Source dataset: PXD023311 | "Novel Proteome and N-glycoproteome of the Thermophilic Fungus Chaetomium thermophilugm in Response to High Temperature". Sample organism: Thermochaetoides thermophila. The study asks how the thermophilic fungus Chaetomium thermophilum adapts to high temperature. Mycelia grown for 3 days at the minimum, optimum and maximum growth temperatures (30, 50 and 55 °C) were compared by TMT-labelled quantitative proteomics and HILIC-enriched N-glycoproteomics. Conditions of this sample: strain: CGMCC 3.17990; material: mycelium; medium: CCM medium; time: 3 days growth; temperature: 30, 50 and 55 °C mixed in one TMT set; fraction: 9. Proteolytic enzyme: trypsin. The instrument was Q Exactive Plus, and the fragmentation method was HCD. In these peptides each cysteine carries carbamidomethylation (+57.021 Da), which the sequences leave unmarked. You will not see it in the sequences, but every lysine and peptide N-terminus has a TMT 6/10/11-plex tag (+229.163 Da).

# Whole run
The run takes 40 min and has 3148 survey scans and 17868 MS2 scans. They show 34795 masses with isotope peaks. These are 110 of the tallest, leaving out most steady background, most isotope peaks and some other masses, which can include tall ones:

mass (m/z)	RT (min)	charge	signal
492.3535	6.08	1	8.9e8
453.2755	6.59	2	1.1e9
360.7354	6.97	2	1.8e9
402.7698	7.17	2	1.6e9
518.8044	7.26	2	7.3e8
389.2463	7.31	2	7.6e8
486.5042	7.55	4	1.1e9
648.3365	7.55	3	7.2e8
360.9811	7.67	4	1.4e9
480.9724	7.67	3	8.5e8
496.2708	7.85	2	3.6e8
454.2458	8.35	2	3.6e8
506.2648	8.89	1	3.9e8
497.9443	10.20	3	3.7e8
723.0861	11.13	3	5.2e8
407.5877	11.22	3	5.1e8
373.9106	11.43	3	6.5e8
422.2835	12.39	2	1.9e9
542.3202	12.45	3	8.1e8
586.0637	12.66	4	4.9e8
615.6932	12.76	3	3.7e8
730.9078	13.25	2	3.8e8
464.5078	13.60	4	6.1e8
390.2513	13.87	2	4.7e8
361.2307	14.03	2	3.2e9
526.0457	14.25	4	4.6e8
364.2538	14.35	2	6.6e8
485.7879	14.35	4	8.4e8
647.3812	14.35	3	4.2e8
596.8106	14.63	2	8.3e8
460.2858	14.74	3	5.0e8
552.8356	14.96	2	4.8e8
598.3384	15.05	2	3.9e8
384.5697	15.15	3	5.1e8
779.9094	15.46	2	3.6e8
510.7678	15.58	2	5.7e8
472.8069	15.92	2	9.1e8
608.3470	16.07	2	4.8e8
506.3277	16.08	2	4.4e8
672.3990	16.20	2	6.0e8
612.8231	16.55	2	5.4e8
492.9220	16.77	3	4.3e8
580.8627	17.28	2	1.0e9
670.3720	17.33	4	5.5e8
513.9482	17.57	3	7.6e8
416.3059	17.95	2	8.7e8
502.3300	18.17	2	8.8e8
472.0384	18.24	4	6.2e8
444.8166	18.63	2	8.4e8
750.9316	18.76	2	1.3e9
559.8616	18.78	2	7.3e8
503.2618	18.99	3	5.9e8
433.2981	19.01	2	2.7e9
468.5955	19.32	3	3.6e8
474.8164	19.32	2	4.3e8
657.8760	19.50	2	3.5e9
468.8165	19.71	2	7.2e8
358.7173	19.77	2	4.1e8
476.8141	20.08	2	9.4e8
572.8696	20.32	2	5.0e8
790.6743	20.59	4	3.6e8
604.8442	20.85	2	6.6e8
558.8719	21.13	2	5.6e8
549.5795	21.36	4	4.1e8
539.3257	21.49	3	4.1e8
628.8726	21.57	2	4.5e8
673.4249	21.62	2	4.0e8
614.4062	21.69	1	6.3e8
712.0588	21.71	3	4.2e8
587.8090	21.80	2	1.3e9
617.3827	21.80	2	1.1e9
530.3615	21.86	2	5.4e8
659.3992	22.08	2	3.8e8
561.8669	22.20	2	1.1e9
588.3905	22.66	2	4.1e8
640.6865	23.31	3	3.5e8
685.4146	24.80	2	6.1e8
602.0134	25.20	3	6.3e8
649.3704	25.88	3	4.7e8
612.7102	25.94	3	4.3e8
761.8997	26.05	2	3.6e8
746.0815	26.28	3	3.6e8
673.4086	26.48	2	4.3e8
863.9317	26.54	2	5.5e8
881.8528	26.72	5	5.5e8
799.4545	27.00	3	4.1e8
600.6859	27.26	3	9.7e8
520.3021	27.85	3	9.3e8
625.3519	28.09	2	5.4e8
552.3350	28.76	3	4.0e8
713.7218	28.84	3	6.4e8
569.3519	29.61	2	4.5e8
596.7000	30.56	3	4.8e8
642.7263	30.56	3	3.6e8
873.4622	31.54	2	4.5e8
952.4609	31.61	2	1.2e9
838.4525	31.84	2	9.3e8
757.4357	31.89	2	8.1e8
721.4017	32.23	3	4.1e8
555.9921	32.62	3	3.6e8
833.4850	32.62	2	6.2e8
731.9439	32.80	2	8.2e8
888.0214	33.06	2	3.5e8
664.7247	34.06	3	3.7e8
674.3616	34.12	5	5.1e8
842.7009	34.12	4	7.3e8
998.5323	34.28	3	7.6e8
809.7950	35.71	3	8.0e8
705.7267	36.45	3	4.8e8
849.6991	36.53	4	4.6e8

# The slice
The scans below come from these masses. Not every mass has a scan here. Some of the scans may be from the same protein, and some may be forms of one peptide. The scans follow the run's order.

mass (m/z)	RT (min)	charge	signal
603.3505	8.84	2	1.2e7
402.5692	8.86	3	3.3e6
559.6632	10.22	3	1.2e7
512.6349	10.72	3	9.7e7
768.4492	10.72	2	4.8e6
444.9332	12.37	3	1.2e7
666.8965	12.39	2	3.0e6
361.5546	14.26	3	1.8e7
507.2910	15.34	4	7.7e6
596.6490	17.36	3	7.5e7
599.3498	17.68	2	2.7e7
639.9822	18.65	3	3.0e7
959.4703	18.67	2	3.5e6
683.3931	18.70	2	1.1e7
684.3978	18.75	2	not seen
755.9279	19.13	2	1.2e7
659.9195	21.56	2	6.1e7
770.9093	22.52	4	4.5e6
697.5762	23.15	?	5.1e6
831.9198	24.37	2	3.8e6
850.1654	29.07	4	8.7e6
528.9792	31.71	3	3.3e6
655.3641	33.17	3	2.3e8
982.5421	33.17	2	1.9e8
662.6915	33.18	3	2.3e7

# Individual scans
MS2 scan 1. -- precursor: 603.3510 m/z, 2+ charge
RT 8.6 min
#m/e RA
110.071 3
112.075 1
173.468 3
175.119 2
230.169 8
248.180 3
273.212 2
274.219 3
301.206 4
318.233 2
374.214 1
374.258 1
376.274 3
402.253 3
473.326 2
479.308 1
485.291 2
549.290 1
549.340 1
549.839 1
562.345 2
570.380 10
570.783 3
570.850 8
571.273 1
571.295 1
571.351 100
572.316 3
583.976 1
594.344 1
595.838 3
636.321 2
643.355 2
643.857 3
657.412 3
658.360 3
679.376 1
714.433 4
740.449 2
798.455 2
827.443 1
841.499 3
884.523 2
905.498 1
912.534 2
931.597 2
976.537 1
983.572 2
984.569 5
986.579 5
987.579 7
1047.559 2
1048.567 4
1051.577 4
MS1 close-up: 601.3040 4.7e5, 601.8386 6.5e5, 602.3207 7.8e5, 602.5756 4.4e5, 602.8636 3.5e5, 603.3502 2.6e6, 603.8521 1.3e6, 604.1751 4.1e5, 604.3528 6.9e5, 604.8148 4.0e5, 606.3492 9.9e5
Fragment matches: [(571.35, "p-CH4SO++"), (570.38, "y3"), (230.17, "tag ion"), (301.21, "b1"), (657.41, "y4"), (841.50, "y6-CH4SO"), (402.25, "b2"), (376.27, "y1"), (473.33, "y2"), (636.32, "b4"), (740.45, "y5-CH4SO"), (485.29, "b3-CH4SO"), (273.21, "a1"), (374.26, "a2"), (549.29, "b3"), (594.34, "p-H2O++"), (905.50, "y6")]
Possible peptides:
1. ATM[Oxidation]SPPK - strong, 90%
Protein: Ribosomal protein (CTHT_0023560, G0S4Z9, Chaetomium thermophilum)

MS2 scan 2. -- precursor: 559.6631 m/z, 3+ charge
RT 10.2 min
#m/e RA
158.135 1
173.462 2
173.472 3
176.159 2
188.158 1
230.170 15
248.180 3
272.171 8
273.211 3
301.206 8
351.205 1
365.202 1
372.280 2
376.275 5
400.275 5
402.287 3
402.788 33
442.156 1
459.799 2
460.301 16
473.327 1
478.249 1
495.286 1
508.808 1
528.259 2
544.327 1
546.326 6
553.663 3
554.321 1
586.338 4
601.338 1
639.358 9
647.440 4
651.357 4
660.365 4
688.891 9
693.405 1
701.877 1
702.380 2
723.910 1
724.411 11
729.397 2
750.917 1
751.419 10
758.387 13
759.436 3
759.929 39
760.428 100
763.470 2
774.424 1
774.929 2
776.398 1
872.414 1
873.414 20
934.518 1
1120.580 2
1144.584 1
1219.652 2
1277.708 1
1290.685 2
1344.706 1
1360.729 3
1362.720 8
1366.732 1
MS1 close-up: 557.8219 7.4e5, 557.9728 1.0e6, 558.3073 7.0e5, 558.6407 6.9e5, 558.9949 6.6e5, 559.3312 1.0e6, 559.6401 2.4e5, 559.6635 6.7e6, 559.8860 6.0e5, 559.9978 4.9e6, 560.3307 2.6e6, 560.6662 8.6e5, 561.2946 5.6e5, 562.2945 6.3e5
Fragment matches: [(402.79, "y3++"), (873.41, "b7"), (460.30, "y4++"), (230.17, "tag ion"), (758.39, "b6"), (688.89, "y9++"), (639.36, "y8++"), (301.21, "b1"), (546.33, "y6++"), (400.28, "b2"), (376.28, "y1"), (586.34, "b4"), (651.36, "b9++"), (553.66, "p-H2O+++"), (273.21, "a1"), (372.28, "a2"), (1277.71, "y8"), (544.33, "DAK internal"), (508.81, "y5-H2O++")]
Possible peptides:
1. AVGEGDDAKK - very strong, 99%
Protein: MYND-type domain-containing protein (CTHT_0062990, G0SE98, Chaetomium thermophilum)

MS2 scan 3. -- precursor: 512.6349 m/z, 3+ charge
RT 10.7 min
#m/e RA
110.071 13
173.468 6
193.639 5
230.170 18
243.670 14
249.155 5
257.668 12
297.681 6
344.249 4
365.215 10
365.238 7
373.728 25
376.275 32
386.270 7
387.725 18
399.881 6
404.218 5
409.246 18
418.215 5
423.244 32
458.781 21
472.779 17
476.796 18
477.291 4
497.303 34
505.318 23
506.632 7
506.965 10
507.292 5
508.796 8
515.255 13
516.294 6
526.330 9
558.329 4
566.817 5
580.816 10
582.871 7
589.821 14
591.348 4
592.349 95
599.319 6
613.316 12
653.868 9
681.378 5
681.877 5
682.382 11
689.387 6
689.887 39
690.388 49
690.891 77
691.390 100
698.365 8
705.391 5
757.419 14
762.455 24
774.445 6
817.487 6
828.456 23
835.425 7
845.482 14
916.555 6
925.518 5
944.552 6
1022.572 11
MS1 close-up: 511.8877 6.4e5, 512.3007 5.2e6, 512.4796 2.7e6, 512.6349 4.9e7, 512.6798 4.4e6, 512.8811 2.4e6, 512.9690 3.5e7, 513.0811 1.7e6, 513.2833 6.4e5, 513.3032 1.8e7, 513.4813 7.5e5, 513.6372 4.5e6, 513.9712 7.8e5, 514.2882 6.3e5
Fragment matches: [(592.35, "y3"), (497.30, "b2-NH3"), (423.24, "b5++"), (376.28, "y1"), (762.46, "y5"), (505.32, "y2"), (828.46, "b5-NH3"), (387.73, "b4++"), (230.17, "tag ion"), (472.78, "b6++"), (757.42, "b4-NH3"), (845.48, "b5"), (257.67, "b2++"), (1022.57, "y7"), (580.82, "b8++"), (506.97, "p-NH3+++"), (506.63, "p-H2O+++"), (386.27, "b1"), (516.29, "b7++"), (944.55, "b6"), (817.49, "a5"), (297.68, "b3-NH3++"), (916.56, "a6"), (774.45, "b4"), (507.29, "b7-H2O++"), (566.82, "y8-H2O++"), (193.64, "b1++"), (249.16, "b2-NH3++"), (925.52, "y6")]
Possible peptides:
1. RQPYAVSEK - very strong, 99%
Protein: 60S ribosomal protein L4-like protein (CTHT_0061540, G0SFC3, Chaetomium thermophilum)

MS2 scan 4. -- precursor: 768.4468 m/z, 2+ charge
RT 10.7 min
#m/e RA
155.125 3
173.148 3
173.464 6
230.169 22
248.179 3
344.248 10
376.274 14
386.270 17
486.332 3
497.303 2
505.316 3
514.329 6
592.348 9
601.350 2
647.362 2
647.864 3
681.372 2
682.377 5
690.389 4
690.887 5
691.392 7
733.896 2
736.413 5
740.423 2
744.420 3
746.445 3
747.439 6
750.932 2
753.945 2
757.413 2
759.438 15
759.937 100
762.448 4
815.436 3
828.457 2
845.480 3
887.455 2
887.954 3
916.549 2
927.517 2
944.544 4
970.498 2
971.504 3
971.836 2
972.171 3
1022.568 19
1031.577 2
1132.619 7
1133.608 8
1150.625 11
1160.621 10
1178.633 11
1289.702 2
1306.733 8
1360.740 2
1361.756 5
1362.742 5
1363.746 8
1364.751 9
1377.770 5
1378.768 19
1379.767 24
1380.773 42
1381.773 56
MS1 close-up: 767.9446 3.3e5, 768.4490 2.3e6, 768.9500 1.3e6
Same neutral mass as scan 3, in a different charge state and at about the same time. Shared peaks include that scan's b1, b5, b6, y1, y2, y3, y5 and y7.
Fragment matches: [(759.94, "p-NH3++"), (230.17, "tag ion"), (1022.57, "y7"), (386.27, "b1"), (759.44, "p-H2O++"), (376.27, "y1"), (1150.63, "y8"), (1160.62, "b8"), (592.35, "y3"), (1133.61, "y8-NH3"), (1132.62, "y8-H2O"), (514.33, "b2"), (944.54, "b6"), (762.45, "y5"), (486.33, "a2"), (505.32, "y2"), (845.48, "b5"), (497.30, "b2-NH3"), (828.46, "b5-NH3"), (927.52, "b6-NH3"), (1031.58, "b7"), (757.41, "b4-NH3"), (916.55, "a6")]
Possible peptides:
1. RQPYAVSEK - very strong, 99%
Protein: 60S ribosomal protein L4-like protein (CTHT_0061540, G0SFC3, Chaetomium thermophilum)

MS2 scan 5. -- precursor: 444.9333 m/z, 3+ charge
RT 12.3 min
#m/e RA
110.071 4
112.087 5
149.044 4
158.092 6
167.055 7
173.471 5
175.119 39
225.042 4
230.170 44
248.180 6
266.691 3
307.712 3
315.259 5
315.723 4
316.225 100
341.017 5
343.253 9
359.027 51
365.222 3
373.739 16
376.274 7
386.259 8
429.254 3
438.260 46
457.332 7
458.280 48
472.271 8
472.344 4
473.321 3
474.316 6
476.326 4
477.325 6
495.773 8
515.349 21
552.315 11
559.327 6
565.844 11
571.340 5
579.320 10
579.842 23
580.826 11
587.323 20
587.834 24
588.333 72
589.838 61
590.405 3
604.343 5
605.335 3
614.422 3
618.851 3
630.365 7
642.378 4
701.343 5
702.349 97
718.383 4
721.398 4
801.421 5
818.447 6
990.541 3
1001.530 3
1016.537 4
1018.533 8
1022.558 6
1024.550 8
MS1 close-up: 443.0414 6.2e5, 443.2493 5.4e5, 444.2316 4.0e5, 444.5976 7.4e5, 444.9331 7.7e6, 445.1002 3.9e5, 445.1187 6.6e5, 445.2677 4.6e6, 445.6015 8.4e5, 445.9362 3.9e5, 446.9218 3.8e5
Fragment matches: [(316.23, "y3++"), (702.35, "b4"), (458.28, "b2"), (438.26, "y5++"), (230.17, "tag ion"), (175.12, "y1"), (579.84, "b6++"), (515.35, "y2-NH3"), (587.32, "b3"), (373.74, "y4++"), (343.25, "b1"), (495.77, "y6++"), (457.33, "VK internal"), (559.33, "a3"), (158.09, "y1-NH3"), (801.42, "b5"), (315.26, "a1"), (112.09, "immonium R-NH3"), (990.54, "y6"), (365.22, "y4-NH3++"), (429.25, "y5-H2O++"), (266.69, "y2++"), (614.42, "y3-NH3"), (307.71, "y3-NH3++")]
Possible peptides:
1. LDEDVKR - very strong, 99%
Protein: histidinol-phosphate transaminase (CTHT_0038560, G0S8M0, Chaetomium thermophilum)

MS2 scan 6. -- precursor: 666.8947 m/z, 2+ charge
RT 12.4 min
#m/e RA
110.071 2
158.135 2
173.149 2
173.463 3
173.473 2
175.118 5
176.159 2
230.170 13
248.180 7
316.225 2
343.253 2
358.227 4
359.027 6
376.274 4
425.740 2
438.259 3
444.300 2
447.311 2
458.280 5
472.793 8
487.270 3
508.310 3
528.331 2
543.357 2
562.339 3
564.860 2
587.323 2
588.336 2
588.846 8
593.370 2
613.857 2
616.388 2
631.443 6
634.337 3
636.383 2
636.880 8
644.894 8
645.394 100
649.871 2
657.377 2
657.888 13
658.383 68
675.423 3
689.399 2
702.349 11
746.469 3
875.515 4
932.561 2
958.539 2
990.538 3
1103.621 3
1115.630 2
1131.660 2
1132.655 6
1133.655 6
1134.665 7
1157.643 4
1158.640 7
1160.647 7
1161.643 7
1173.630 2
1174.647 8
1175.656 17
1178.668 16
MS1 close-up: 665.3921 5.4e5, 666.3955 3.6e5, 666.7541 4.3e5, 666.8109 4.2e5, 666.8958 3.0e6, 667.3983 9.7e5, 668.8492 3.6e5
The same neutral mass as scan 5, in a different charge state and at about the same time. Shared peaks include scan 5's b1, b2, b3, b4, y1, y5++ and y6.
Fragment matches: [(658.38, "p-NH3++"), (657.89, "p-H2O++"), (230.17, "tag ion"), (702.35, "b4"), (631.44, "y3"), (175.12, "y1"), (458.28, "b2"), (875.52, "y5"), (990.54, "y6"), (438.26, "y5++"), (746.47, "y4"), (343.25, "b1"), (587.32, "b3")]
Possible peptides:
1. LDEDVKR - strong, 95%
Protein: histidinol-phosphate transaminase (CTHT_0038560, G0S8M0, Chaetomium thermophilum)

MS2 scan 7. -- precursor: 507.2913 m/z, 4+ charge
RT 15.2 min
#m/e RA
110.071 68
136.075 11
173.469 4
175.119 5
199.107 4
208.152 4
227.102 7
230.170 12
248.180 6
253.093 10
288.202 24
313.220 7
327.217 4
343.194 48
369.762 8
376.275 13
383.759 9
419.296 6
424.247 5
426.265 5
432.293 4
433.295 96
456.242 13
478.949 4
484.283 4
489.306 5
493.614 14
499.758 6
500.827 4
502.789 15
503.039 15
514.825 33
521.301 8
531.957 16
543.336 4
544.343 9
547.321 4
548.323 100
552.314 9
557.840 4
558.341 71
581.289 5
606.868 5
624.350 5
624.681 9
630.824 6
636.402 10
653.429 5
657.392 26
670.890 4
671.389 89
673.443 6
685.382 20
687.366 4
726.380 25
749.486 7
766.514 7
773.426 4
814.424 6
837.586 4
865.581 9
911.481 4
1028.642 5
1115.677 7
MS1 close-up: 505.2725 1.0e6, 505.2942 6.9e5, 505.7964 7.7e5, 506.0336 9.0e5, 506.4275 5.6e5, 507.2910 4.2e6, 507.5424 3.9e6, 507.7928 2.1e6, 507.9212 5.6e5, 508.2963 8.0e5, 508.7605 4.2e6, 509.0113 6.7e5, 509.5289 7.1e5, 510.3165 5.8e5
Fragment matches: [(548.32, "y3"), (433.30, "y2"), (671.39, "b10++"), (558.34, "b8++"), (110.07, "immonium H"), (343.19, "y4++"), (514.83, "b7++"), (685.38, "y4"), (531.96, "b12+++"), (503.04, "p-NH3++++"), (502.79, "p-H2O++++"), (493.61, "b11+++"), (376.28, "y1"), (456.24, "y6++"), (230.17, "tag ion"), (136.08, "immonium Y"), (253.09, "HD internal"), (636.40, "b4-NH3"), (865.58, "b6"), (383.76, "b5++"), (1115.68, "b8"), (749.49, "b5-NH3"), (227.10, "PE internal"), (766.51, "b5"), (630.82, "y9++"), (499.76, "y7++"), (814.42, "y5"), (581.29, "y8++"), (489.31, "LIVY internal"), (606.87, "b9++"), (426.27, "b2-NH3"), (653.43, "b4"), (1028.64, "b7"), (837.59, "a6"), (199.11, "PE-CO internal"), (687.37, "y10++"), (327.22, "b4++"), (911.48, "y6")]
Possible peptides:
1. RGPLIVYSPEHDGK - very strong, 99%
Protein: 60S ribosomal protein L4-like protein (CTHT_0061540, G0SFC3, Chaetomium thermophilum)

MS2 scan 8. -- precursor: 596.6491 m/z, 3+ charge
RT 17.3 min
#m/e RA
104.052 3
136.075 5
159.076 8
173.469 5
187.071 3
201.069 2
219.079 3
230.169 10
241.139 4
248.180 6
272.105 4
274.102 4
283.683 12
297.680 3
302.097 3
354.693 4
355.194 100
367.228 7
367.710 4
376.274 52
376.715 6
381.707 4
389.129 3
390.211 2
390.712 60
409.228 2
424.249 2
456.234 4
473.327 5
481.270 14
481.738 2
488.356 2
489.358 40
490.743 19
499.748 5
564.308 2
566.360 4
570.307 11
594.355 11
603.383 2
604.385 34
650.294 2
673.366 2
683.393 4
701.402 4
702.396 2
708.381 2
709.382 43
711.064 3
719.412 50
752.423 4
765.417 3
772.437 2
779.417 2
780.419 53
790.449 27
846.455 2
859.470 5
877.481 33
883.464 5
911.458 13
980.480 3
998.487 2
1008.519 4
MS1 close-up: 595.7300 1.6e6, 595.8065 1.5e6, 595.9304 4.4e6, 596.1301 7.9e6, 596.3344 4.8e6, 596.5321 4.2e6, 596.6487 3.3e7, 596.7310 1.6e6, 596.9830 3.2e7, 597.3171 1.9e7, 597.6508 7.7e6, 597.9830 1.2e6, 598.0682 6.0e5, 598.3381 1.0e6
Fragment matches: [(355.19, "b5++"), (390.71, "b6++"), (780.42, "b6"), (376.27, "y1"), (719.41, "y4"), (709.38, "b5"), (489.36, "y2"), (604.39, "y3"), (877.48, "y6"), (790.45, "y5"), (490.74, "b8-H2O++"), (481.27, "b3"), (911.46, "b7"), (594.36, "b4"), (230.17, "tag ion"), (159.08, "SA internal"), (367.23, "b1"), (499.75, "b8++"), (859.47, "y6-H2O"), (883.46, "a7"), (752.42, "a6"), (274.10, "SAD internal"), (456.23, "b7++"), (1008.52, "y7"), (566.36, "a4"), (701.40, "y4-H2O"), (381.71, "b6-H2O++"), (241.14, "b3++"), (389.13, "SADD internal"), (980.48, "b8-H2O"), (297.68, "b4++"), (104.05, "immonium M"), (219.08, "MS internal"), (187.07, "DA internal"), (302.10, "ADD internal"), (650.29, "b11++"), (424.25, "b2"), (201.07, "MS-H2O internal"), (772.44, "y5-H2O"), (998.49, "b8")]
Possible peptides:
1. HGGIDAMSADDLK - very strong, 99%
Protein: Ribosomal protein (CTHT_0023560, G0S4Z9, Chaetomium thermophilum)

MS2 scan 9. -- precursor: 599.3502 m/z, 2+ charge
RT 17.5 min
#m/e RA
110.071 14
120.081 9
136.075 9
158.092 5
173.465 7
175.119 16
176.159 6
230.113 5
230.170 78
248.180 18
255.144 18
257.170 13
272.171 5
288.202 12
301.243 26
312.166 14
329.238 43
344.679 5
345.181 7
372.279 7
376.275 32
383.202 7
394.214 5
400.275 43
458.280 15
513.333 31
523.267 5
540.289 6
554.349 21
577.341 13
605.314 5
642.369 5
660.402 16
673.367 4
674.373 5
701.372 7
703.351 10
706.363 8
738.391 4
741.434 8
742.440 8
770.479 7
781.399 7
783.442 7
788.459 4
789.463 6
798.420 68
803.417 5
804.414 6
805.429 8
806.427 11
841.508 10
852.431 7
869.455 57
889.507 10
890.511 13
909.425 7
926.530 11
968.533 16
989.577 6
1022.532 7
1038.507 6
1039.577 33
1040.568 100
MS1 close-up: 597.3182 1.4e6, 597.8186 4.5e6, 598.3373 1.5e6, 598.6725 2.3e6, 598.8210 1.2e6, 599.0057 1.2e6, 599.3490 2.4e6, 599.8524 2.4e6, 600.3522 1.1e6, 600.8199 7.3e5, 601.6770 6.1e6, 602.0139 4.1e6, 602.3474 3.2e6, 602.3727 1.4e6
Fragment matches: [(230.17, "tag ion"), (798.42, "y8"), (869.46, "y9"), (400.28, "b2"), (329.24, "b1"), (301.24, "a1"), (554.35, "b4"), (255.14, "y2-NH3"), (175.12, "y1"), (312.17, "y3-NH3"), (926.53, "b8"), (120.08, "immonium F"), (701.37, "y7"), (383.20, "y4-NH3"), (781.40, "y8-NH3"), (852.43, "y9-NH3"), (372.28, "a2"), (272.17, "y2"), (158.09, "y1-NH3")]
Possible peptides:
1. VAPGPFAGPR - very strong, 99%
Protein: MYND-type domain-containing protein (CTHT_0062990, G0SE98, Chaetomium thermophilum)

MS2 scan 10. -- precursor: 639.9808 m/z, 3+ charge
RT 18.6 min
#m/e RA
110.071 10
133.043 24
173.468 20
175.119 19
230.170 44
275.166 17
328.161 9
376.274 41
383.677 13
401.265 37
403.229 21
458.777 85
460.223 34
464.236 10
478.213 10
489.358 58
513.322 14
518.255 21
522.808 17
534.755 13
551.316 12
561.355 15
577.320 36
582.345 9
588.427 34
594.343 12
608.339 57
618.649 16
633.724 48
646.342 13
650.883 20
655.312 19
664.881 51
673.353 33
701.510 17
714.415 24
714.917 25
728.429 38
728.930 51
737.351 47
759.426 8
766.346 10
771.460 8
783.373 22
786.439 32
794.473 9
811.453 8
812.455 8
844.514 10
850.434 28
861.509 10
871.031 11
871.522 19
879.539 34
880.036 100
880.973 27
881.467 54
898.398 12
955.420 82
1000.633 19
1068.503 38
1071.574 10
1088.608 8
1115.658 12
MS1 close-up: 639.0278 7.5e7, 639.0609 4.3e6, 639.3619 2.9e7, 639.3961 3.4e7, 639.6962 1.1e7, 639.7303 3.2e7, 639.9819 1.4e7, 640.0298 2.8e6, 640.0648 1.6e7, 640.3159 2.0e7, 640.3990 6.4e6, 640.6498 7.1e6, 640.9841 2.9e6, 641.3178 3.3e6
Fragment matches: [(955.42, "y8"), (737.35, "b4"), (230.17, "tag ion"), (1068.50, "y9"), (577.32, "b3"), (673.35, "b4-CH4SO"), (786.44, "b5-CH4SO"), (850.43, "b5"), (133.04, "immonium C(cam)"), (783.37, "y6"), (403.23, "y3"), (518.26, "y4"), (655.31, "y5"), (175.12, "y1"), (618.65, "p-CH4SO+++"), (513.32, "b3-CH4SO"), (534.76, "y9++"), (383.68, "y6-NH3++"), (898.40, "y7"), (766.35, "y6-NH3"), (1071.57, "b8-CH4SO"), (478.21, "y8++"), (110.07, "immonium H"), (464.24, "b2"), (328.16, "y5++")]
Possible peptides:
1. M[Oxidation]SICILGDQHDIDR - very strong, 99%
Protein: Ribosomal protein (CTHT_0023560, G0S4Z9, Chaetomium thermophilum)

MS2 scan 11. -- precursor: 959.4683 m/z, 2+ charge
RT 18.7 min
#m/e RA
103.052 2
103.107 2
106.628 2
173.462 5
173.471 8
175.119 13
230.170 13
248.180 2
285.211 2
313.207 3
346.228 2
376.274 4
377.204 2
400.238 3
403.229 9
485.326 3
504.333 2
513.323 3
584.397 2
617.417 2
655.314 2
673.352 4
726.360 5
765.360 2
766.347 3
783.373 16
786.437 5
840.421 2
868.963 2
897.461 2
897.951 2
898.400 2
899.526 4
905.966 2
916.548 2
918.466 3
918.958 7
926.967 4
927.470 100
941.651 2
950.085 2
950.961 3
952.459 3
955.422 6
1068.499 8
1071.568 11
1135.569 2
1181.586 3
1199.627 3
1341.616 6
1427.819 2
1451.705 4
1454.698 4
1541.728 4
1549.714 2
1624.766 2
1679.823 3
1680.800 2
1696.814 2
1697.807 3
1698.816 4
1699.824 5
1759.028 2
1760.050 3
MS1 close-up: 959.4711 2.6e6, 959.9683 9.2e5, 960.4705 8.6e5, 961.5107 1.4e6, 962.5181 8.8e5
The same neutral mass as scan 10, in a different charge state and at about the same time. The peaks in common include scan 10's y1, y3, y5, y6, y7, y8 and y9.
Fragment matches: [(927.47, "p-CH4SO++"), (783.37, "y6"), (230.17, "tag ion"), (175.12, "y1"), (1071.57, "b8-CH4SO"), (403.23, "y3"), (1068.50, "y9"), (955.42, "y8"), (1341.62, "y11"), (786.44, "b5-CH4SO"), (1454.70, "y12"), (673.35, "b4-CH4SO"), (1541.73, "y13"), (1451.71, "b11-CH4SO"), (766.35, "y6-NH3"), (1181.59, "y10"), (1679.82, "b13-CH4SO"), (1199.63, "b9-CH4SO"), (950.96, "p-NH3++"), (400.24, "b2-CH4SO"), (513.32, "b3-CH4SO"), (377.20, "b1"), (1135.57, "b8"), (655.31, "y5"), (765.36, "y6-H2O"), (898.40, "y7")]
Possible peptides:
1. M[Oxidation]SICILGDQHDIDR - very strong, 99%
Protein: Ribosomal protein (CTHT_0023560, G0S4Z9, Chaetomium thermophilum)

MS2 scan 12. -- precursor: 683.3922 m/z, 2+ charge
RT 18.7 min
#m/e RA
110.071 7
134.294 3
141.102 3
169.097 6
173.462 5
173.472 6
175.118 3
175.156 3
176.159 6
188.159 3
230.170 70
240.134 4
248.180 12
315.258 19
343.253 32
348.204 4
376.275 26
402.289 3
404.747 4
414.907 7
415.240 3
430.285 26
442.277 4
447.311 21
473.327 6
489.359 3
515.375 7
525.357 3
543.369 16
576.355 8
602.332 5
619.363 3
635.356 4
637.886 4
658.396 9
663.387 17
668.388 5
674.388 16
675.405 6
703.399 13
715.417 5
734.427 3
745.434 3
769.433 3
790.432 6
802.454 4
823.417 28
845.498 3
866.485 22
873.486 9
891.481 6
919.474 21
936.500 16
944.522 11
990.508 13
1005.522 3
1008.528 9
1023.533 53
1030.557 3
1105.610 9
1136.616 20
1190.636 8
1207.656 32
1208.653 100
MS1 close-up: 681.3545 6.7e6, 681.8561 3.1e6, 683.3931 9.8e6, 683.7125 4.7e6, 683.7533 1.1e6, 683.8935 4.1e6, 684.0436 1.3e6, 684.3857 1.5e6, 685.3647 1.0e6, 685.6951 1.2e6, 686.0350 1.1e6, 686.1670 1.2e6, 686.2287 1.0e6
Fragment matches: [(230.17, "tag ion"), (1023.53, "y7"), (343.25, "b1"), (823.42, "y5"), (430.29, "b2"), (376.28, "y1"), (919.47, "b6"), (447.31, "y2"), (315.26, "a1"), (663.39, "y4"), (674.39, "p-H2O++"), (543.37, "b3"), (936.50, "y6"), (990.51, "b7"), (703.40, "b4"), (576.36, "y3"), (515.38, "a3"), (675.41, "a4"), (790.43, "b5"), (891.48, "a6"), (525.36, "b3-H2O"), (402.29, "a2"), (1005.52, "y7-H2O")]
Possible peptides:
1. LSLCSEAK - very strong, 99%
Protein: Uncharacterized protein (CTHT_0040250, G0S8T3, Chaetomium thermophilum)

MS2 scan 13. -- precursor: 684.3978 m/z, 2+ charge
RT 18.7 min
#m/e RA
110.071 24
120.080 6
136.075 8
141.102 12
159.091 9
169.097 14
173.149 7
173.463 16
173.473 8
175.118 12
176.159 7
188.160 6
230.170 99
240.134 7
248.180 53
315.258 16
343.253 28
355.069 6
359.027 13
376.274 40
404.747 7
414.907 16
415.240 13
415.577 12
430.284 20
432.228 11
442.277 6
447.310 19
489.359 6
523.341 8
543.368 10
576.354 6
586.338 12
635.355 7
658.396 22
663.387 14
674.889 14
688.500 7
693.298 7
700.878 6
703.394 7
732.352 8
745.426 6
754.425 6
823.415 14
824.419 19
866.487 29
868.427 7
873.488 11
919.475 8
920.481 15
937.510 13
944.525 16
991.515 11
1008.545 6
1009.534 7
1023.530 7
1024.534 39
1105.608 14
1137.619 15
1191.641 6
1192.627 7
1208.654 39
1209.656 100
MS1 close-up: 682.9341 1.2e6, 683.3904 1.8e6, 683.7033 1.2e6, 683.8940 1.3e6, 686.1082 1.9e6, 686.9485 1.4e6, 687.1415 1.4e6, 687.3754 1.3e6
Fragment matches: [(230.17, "tag ion"), (376.27, "y1"), (1024.53, "y7 M+1"), (343.25, "b1"), (430.28, "b2"), (447.31, "y2"), (824.42, "y5 M+1"), (315.26, "a1"), (920.48, "b6 M+1"), (663.39, "y4"), (823.42, "y5"), (543.37, "b3"), (919.48, "b6"), (1023.53, "y7"), (703.39, "b4"), (576.35, "y3")]
Possible peptides:
1. LSLCSEAK via the M+2 peak - very strong, 99%
Protein: Uncharacterized protein (CTHT_0040250, G0S8T3, Chaetomium thermophilum)

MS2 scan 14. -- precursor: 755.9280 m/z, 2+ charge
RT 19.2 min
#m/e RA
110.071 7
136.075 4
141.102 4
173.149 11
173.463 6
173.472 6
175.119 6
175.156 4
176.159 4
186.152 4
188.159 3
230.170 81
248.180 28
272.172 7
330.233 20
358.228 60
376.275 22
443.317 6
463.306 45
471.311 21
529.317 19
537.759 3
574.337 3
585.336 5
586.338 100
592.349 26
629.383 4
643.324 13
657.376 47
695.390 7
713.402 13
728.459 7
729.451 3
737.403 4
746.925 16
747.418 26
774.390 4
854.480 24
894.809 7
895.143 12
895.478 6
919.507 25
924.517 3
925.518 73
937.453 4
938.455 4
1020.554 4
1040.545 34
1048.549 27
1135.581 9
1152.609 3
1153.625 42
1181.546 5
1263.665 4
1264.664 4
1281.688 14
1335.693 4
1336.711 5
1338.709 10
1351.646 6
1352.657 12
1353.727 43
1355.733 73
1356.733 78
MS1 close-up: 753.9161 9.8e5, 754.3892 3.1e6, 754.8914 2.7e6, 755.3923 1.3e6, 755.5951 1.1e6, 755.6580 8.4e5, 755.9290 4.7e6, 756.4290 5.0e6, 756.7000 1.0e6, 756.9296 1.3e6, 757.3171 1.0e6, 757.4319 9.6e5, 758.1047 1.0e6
Fragment matches: [(586.34, "b3"), (230.17, "tag ion"), (925.52, "y6"), (358.23, "b1"), (657.38, "b4"), (463.31, "y2"), (1153.63, "y8"), (1040.55, "y7"), (1048.55, "b7"), (747.42, "p-NH3++"), (592.35, "y3"), (919.51, "b6"), (854.48, "y5"), (376.28, "y1"), (471.31, "b2"), (330.23, "a1"), (746.93, "p-H2O++"), (1135.58, "b8"), (443.32, "a2"), (1020.55, "a7"), (629.38, "a4"), (737.40, "y4-H2O"), (136.08, "immonium Y"), (574.34, "y3-H2O")]
Possible peptides:
1. QLDAVYESK - very strong, 99%
Protein: 60S ribosomal protein L4-like protein (CTHT_0061540, G0SFC3, Chaetomium thermophilum)

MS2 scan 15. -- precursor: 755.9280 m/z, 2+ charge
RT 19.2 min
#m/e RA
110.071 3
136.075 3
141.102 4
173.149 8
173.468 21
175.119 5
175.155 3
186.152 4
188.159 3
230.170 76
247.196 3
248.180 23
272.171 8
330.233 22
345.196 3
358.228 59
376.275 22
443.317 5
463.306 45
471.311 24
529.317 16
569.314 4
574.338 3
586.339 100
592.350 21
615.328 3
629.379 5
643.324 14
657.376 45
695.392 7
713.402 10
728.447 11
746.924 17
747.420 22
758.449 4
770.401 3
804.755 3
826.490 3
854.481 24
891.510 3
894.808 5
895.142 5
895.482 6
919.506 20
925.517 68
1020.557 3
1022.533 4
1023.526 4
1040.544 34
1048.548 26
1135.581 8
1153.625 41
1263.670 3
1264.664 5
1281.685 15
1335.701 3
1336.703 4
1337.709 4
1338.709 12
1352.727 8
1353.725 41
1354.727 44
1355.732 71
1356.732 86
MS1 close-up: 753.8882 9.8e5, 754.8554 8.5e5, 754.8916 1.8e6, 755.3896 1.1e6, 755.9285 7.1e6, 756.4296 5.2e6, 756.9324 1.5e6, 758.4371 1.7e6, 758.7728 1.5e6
The same precursor as scan 14 and at about the same time. Shared peaks include that scan's b8, y1, y2, y3, y5, y6, y7 and y8.
Fragment matches: [(586.34, "b3"), (230.17, "tag ion"), (925.52, "y6"), (358.23, "b1"), (463.31, "y2"), (657.38, "b4"), (1153.63, "y8"), (1040.54, "y7"), (1048.55, "b7"), (854.48, "y5"), (471.31, "b2"), (376.28, "y1"), (330.23, "a1"), (747.42, "p-NH3++"), (592.35, "y3"), (919.51, "b6"), (746.92, "p-H2O++"), (1135.58, "b8"), (443.32, "a2"), (629.38, "a4"), (1023.53, "y7-NH3"), (569.31, "b3-NH3"), (1022.53, "y7-H2O"), (136.08, "immonium Y"), (891.51, "a6"), (574.34, "y3-H2O"), (1020.56, "a7")]
Possible peptides:
1. QLDAVYESK - very strong, 99%
Protein: 60S ribosomal protein L4-like protein (CTHT_0061540, G0SFC3, Chaetomium thermophilum)

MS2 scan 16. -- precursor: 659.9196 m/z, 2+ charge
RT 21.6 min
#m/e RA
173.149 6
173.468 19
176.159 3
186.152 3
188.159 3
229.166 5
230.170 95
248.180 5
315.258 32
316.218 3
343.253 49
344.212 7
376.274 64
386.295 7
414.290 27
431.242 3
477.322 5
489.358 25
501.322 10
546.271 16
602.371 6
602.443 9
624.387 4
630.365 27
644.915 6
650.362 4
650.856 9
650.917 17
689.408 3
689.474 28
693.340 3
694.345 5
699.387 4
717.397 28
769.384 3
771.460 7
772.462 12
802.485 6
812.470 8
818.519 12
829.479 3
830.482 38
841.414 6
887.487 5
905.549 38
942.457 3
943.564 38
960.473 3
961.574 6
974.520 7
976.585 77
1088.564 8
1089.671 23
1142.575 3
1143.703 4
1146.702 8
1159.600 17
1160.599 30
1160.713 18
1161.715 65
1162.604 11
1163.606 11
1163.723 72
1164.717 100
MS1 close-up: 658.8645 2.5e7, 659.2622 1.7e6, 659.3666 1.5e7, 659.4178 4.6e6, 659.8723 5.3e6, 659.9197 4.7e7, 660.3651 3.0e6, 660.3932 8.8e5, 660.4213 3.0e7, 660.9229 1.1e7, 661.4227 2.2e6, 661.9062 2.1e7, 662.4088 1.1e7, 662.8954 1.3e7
Fragment matches: [(230.17, "tag ion"), (976.59, "y7"), (376.27, "y1"), (343.25, "b1"), (905.55, "y6"), (830.48, "b6"), (943.56, "b7"), (315.26, "a1"), (717.40, "b5"), (689.47, "y4"), (630.37, "b4"), (414.29, "b2"), (489.36, "y2"), (650.92, "p-H2O++"), (818.52, "y5"), (501.32, "b3"), (602.44, "y3"), (812.47, "b6-H2O"), (386.30, "a2"), (802.49, "a6"), (602.37, "a4"), (699.39, "b5-H2O")]
Possible peptides:
1. IASESLIK - very strong, 99%
Protein: Ribosomal protein (CTHT_0023560, G0S4Z9, Chaetomium thermophilum)

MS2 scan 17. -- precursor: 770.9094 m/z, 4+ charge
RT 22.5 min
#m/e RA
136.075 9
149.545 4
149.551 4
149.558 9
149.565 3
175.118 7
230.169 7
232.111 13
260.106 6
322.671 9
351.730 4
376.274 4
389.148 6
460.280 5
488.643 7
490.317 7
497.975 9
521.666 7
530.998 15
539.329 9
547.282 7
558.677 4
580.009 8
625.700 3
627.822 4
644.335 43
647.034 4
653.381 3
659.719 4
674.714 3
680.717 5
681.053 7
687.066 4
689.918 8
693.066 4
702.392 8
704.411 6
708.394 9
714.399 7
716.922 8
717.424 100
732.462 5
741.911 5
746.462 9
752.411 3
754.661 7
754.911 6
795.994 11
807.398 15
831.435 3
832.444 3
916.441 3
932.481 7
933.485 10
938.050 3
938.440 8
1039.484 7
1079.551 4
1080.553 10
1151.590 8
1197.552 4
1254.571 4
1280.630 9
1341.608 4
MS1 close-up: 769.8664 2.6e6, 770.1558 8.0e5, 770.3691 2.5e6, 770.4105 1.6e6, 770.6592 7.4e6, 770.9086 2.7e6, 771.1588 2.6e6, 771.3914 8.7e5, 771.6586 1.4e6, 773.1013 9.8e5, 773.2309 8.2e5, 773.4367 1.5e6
Fragment matches: no ion series assigned
Possible peptides: no reliable match

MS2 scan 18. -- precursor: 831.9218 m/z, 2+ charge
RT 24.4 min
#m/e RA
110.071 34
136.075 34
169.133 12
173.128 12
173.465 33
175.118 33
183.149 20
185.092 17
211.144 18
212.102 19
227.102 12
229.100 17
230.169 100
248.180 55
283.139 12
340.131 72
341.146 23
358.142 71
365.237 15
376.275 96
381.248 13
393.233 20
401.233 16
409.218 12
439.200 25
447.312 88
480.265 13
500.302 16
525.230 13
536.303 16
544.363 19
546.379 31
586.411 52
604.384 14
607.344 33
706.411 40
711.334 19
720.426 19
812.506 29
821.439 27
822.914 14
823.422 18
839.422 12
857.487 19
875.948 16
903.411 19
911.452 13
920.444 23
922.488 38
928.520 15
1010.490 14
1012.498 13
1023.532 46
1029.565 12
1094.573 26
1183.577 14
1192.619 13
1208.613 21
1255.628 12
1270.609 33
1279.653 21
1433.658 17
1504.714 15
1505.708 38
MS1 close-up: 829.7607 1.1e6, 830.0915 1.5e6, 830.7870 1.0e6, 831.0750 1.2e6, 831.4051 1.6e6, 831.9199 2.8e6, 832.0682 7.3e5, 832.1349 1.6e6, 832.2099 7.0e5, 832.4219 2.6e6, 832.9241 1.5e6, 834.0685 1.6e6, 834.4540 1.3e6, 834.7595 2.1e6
Fragment matches: [(230.17, "tag ion"), (136.08, "immonium Y"), (175.12, "y1"), (1270.61, "y11"), (393.23, "b1"), (711.33, "b4"), (823.42, "p-H2O++ M+1"), (365.24, "a1"), (822.91, "p-H2O++"), (1183.58, "y10"), (1012.50, "b7"), (480.27, "b2"), (911.45, "b6"), (409.22, "y3"), (839.42, "y7")]
Possible peptides:
1. YSACISTLEAYR - very strong, 99%
Protein: COP9 signalosome complex subunit 1 (CTHT_0024380, G0S5D1, Chaetomium thermophilum)

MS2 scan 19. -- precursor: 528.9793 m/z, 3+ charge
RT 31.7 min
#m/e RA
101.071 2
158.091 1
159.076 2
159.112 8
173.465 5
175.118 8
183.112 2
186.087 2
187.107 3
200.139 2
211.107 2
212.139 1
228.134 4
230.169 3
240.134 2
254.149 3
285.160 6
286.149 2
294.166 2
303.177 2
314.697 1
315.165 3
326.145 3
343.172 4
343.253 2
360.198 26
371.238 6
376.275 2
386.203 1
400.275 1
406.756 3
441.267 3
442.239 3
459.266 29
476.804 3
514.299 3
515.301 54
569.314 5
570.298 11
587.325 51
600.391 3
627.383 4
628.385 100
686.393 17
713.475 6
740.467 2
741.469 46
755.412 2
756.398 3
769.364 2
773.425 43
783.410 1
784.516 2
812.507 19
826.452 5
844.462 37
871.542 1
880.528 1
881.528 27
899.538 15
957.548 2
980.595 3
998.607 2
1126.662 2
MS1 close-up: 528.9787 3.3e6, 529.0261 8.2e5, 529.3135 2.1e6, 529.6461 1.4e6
Fragment matches: [(628.39, "b4"), (515.30, "b3"), (587.33, "y5"), (741.47, "b5"), (773.43, "y7"), (844.46, "y8"), (459.27, "y4"), (881.53, "b7-H2O"), (360.20, "y3"), (812.51, "b6"), (686.39, "y6"), (899.54, "b7"), (570.30, "y5-NH3"), (175.12, "y1"), (159.11, "SV-CO internal"), (713.48, "a5"), (826.45, "y8-H2O"), (228.13, "VQ internal"), (343.17, "y3-NH3"), (600.39, "a4"), (187.11, "SV internal"), (315.17, "SVQ internal"), (756.40, "y7-NH3"), (442.24, "y4-NH3"), (980.60, "b8-H2O"), (230.17, "tag ion"), (998.61, "b8"), (186.09, "GQ internal"), (303.18, "y2"), (343.25, "b1"), (755.41, "y7-H2O"), (101.07, "immonium Q"), (957.55, "y9"), (159.08, "AS internal"), (294.17, "y5++"), (1126.66, "b9"), (286.15, "y2-NH3"), (200.14, "VQ-CO internal"), (784.52, "a6"), (871.54, "a7"), (400.28, "b2"), (386.20, "ASVQ internal"), (158.09, "y1-NH3")]
Possible peptides:
1. LGDLLASVQVGQR - very strong, 99%
Protein: Uncharacterized protein (CTHT_0040250, G0S8T3, Chaetomium thermophilum)

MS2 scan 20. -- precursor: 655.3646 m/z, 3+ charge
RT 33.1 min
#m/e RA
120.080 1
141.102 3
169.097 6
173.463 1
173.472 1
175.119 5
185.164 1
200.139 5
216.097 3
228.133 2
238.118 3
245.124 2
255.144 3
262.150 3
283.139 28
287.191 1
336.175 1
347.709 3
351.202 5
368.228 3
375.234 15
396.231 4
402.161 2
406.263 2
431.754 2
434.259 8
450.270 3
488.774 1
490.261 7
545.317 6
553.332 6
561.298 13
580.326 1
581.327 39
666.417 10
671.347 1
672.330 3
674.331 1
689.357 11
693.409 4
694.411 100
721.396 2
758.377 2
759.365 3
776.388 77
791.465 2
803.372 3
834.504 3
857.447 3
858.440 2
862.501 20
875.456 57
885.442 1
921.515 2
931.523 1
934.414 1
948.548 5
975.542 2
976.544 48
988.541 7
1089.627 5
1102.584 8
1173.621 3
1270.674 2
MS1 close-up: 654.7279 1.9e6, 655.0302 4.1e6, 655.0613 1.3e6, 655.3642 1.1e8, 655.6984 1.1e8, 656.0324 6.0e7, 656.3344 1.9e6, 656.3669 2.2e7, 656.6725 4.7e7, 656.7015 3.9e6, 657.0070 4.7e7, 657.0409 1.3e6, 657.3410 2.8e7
Fragment matches: [(694.41, "b4"), (776.39, "y7"), (875.46, "y8"), (976.54, "b7"), (581.33, "b3"), (283.14, "PAN internal"), (862.50, "b6"), (375.23, "y3"), (561.30, "y5"), (689.36, "y6"), (666.42, "a4"), (434.26, "b2"), (1102.58, "y10"), (988.54, "y9"), (490.26, "y4"), (169.10, "PA internal"), (553.33, "a3"), (948.55, "a7"), (175.12, "y1"), (200.14, "NI-CO internal"), (1089.63, "b8"), (262.15, "y2"), (834.50, "a6"), (1173.62, "y11"), (672.33, "y6-NH3"), (216.10, "SQ internal"), (141.10, "PA-CO internal"), (759.37, "y7-NH3"), (857.45, "y8-H2O"), (758.38, "y7-H2O"), (228.13, "NI internal"), (245.12, "y2-NH3"), (1270.67, "y12"), (402.16, "SQAD internal"), (406.26, "a2"), (791.47, "b5"), (120.08, "immonium F"), (671.35, "y6-H2O"), (287.19, "b1"), (336.18, "y6-H2O++")]
Possible peptides:
1. GFFLPANIVSQADLSR - very strong, 99%
Protein: 60S ribosomal protein L4-like protein (CTHT_0061540, G0SFC3, Chaetomium thermophilum)

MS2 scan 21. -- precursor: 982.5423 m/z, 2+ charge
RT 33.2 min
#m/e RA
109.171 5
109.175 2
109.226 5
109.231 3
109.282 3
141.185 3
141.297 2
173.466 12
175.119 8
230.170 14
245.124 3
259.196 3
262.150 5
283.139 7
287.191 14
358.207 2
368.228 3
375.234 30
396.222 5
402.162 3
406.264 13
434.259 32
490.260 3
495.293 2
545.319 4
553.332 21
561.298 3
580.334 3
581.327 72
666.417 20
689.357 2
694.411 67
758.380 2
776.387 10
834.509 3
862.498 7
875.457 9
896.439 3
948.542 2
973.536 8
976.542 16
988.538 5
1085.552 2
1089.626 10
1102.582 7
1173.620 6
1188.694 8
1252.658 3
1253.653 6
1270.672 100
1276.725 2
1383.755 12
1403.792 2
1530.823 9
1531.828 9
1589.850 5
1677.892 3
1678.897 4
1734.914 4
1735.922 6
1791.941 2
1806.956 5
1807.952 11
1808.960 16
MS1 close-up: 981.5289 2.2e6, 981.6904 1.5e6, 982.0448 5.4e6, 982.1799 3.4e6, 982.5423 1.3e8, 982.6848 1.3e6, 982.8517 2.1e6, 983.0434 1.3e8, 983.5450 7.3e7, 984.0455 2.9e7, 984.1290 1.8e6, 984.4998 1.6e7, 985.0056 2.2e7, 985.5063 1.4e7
The same neutral mass as scan 20, at another charge and at about the same time. Recurring here: that scan's y5, y6, y7, y8, y9, y10, y11 and y12.
Fragment matches: [(1270.67, "y12"), (581.33, "b3"), (694.41, "b4"), (434.26, "b2"), (375.23, "y3"), (553.33, "a3"), (666.42, "a4"), (976.54, "b7"), (230.17, "tag ion"), (287.19, "b1"), (406.26, "a2"), (1383.76, "y13"), (776.39, "y7"), (1089.63, "b8"), (1531.83, "y14 M+1"), (875.46, "y8"), (1530.82, "y14"), (1188.69, "b9"), (175.12, "y1"), (973.54, "p-H2O++"), (283.14, "PAN internal"), (1102.58, "y10"), (862.50, "b6"), (1253.65, "y12-NH3"), (1173.62, "y11"), (396.22, "LPAN internal"), (1589.85, "b13"), (988.54, "y9"), (262.15, "y2"), (1678.90, "y15 M+1"), (1677.89, "y15"), (490.26, "y4"), (1252.66, "y12-H2O"), (259.20, "a1"), (245.12, "y2-NH3"), (561.30, "y5"), (402.16, "SQAD internal"), (834.51, "a6"), (495.29, "PANIV internal"), (358.21, "y3-NH3"), (948.54, "a7"), (1085.55, "y10-NH3"), (1403.79, "b11"), (758.38, "y7-H2O"), (689.36, "y6")]
Possible peptides:
1. GFFLPANIVSQADLSR - very strong, 99%
Protein: 60S ribosomal protein L4-like protein (CTHT_0061540, G0SFC3, Chaetomium thermophilum)

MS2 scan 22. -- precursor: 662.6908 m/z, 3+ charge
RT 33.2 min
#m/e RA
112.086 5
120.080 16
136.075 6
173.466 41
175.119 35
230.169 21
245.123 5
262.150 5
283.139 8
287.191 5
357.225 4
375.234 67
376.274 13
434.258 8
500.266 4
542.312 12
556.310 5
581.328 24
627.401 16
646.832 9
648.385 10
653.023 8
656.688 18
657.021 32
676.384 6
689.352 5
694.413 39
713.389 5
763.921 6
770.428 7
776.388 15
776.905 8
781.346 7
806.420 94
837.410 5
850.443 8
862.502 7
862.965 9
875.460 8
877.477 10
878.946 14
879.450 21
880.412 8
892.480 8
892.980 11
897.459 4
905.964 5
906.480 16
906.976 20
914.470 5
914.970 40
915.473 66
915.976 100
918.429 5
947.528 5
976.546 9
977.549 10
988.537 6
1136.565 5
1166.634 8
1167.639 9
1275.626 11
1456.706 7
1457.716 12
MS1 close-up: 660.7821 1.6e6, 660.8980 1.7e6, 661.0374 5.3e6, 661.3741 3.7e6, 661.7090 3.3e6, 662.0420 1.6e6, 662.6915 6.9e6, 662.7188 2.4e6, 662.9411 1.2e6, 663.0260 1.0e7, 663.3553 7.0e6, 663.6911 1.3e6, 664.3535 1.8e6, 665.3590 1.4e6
Fragment matches: no ion series assigned
Possible peptides: not identified

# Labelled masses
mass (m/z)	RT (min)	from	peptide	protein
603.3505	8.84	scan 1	ATM[Oxidation]SPPK	Ribosomal protein (G0S4Z9)
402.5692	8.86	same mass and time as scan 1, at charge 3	ATM[Oxidation]SPPK	Ribosomal protein (G0S4Z9)
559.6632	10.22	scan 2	AVGEGDDAKK	MYND-type domain-containing protein (G0SE98)
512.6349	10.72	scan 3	RQPYAVSEK	60S ribosomal protein L4-like protein (G0SFC3)
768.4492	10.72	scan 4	RQPYAVSEK	60S ribosomal protein L4-like protein (G0SFC3)
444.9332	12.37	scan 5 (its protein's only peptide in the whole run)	LDEDVKR	histidinol-phosphate transaminase (G0S8M0) (rests on one peptide)
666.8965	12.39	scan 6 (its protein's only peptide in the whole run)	LDEDVKR	histidinol-phosphate transaminase (G0S8M0) (rests on one peptide)
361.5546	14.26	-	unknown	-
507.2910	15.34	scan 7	RGPLIVYSPEHDGK	60S ribosomal protein L4-like protein (G0SFC3)
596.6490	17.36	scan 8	HGGIDAMSADDLK	Ribosomal protein (G0S4Z9)
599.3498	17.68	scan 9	VAPGPFAGPR	MYND-type domain-containing protein (G0SE98)
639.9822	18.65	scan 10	M[Oxidation]SICILGDQHDIDR	Ribosomal protein (G0S4Z9)
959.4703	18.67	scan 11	M[Oxidation]SICILGDQHDIDR	Ribosomal protein (G0S4Z9)
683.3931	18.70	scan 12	LSLCSEAK	Uncharacterized protein (G0S8T3)
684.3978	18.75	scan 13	LSLCSEAK via the M+2 peak	Uncharacterized protein (G0S8T3)
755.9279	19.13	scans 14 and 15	QLDAVYESK	60S ribosomal protein L4-like protein (G0SFC3)
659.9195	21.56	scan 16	IASESLIK	Ribosomal protein (G0S4Z9)
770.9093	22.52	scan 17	unknown	-
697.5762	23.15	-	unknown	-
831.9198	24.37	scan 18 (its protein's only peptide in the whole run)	YSACISTLEAYR	COP9 signalosome complex subunit 1 (G0S5D1) (rests on one peptide)
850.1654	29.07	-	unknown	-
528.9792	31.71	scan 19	LGDLLASVQVGQR	Uncharacterized protein (G0S8T3)
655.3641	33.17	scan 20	GFFLPANIVSQADLSR	60S ribosomal protein L4-like protein (G0SFC3)
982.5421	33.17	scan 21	GFFLPANIVSQADLSR	60S ribosomal protein L4-like protein (G0SFC3)
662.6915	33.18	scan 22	unknown	-

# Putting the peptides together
- Scans 1, 8, 10, 11 and 16: 4 peptides of Ribosomal protein (CTHT_0023560, G0S4Z9, Chaetomium thermophilum). These scans cover residues 63-76, 79-91, 111-118 and 208-214 of its 217 residues.
- Scans 2 and 9: 2 peptides of MYND-type domain-containing protein (CTHT_0062990, G0SE98, Chaetomium thermophilum). These scans cover residues 95-104 and 177-186 of its 310 residues.
- Scans 3, 4, 7, 14, 15, 20 and 21: 4 peptides of 60S ribosomal protein L4-like protein (CTHT_0061540, G0SFC3, Chaetomium thermophilum). These scans cover residues 48-56, 207-220, 264-272 and 274-289 of its 365 residues.
- Scans 12, 13 and 19: 2 peptides of Uncharacterized protein (CTHT_0040250, G0S8T3, Chaetomium thermophilum). These scans cover residues 178-185 and 337-349 of its 365 residues.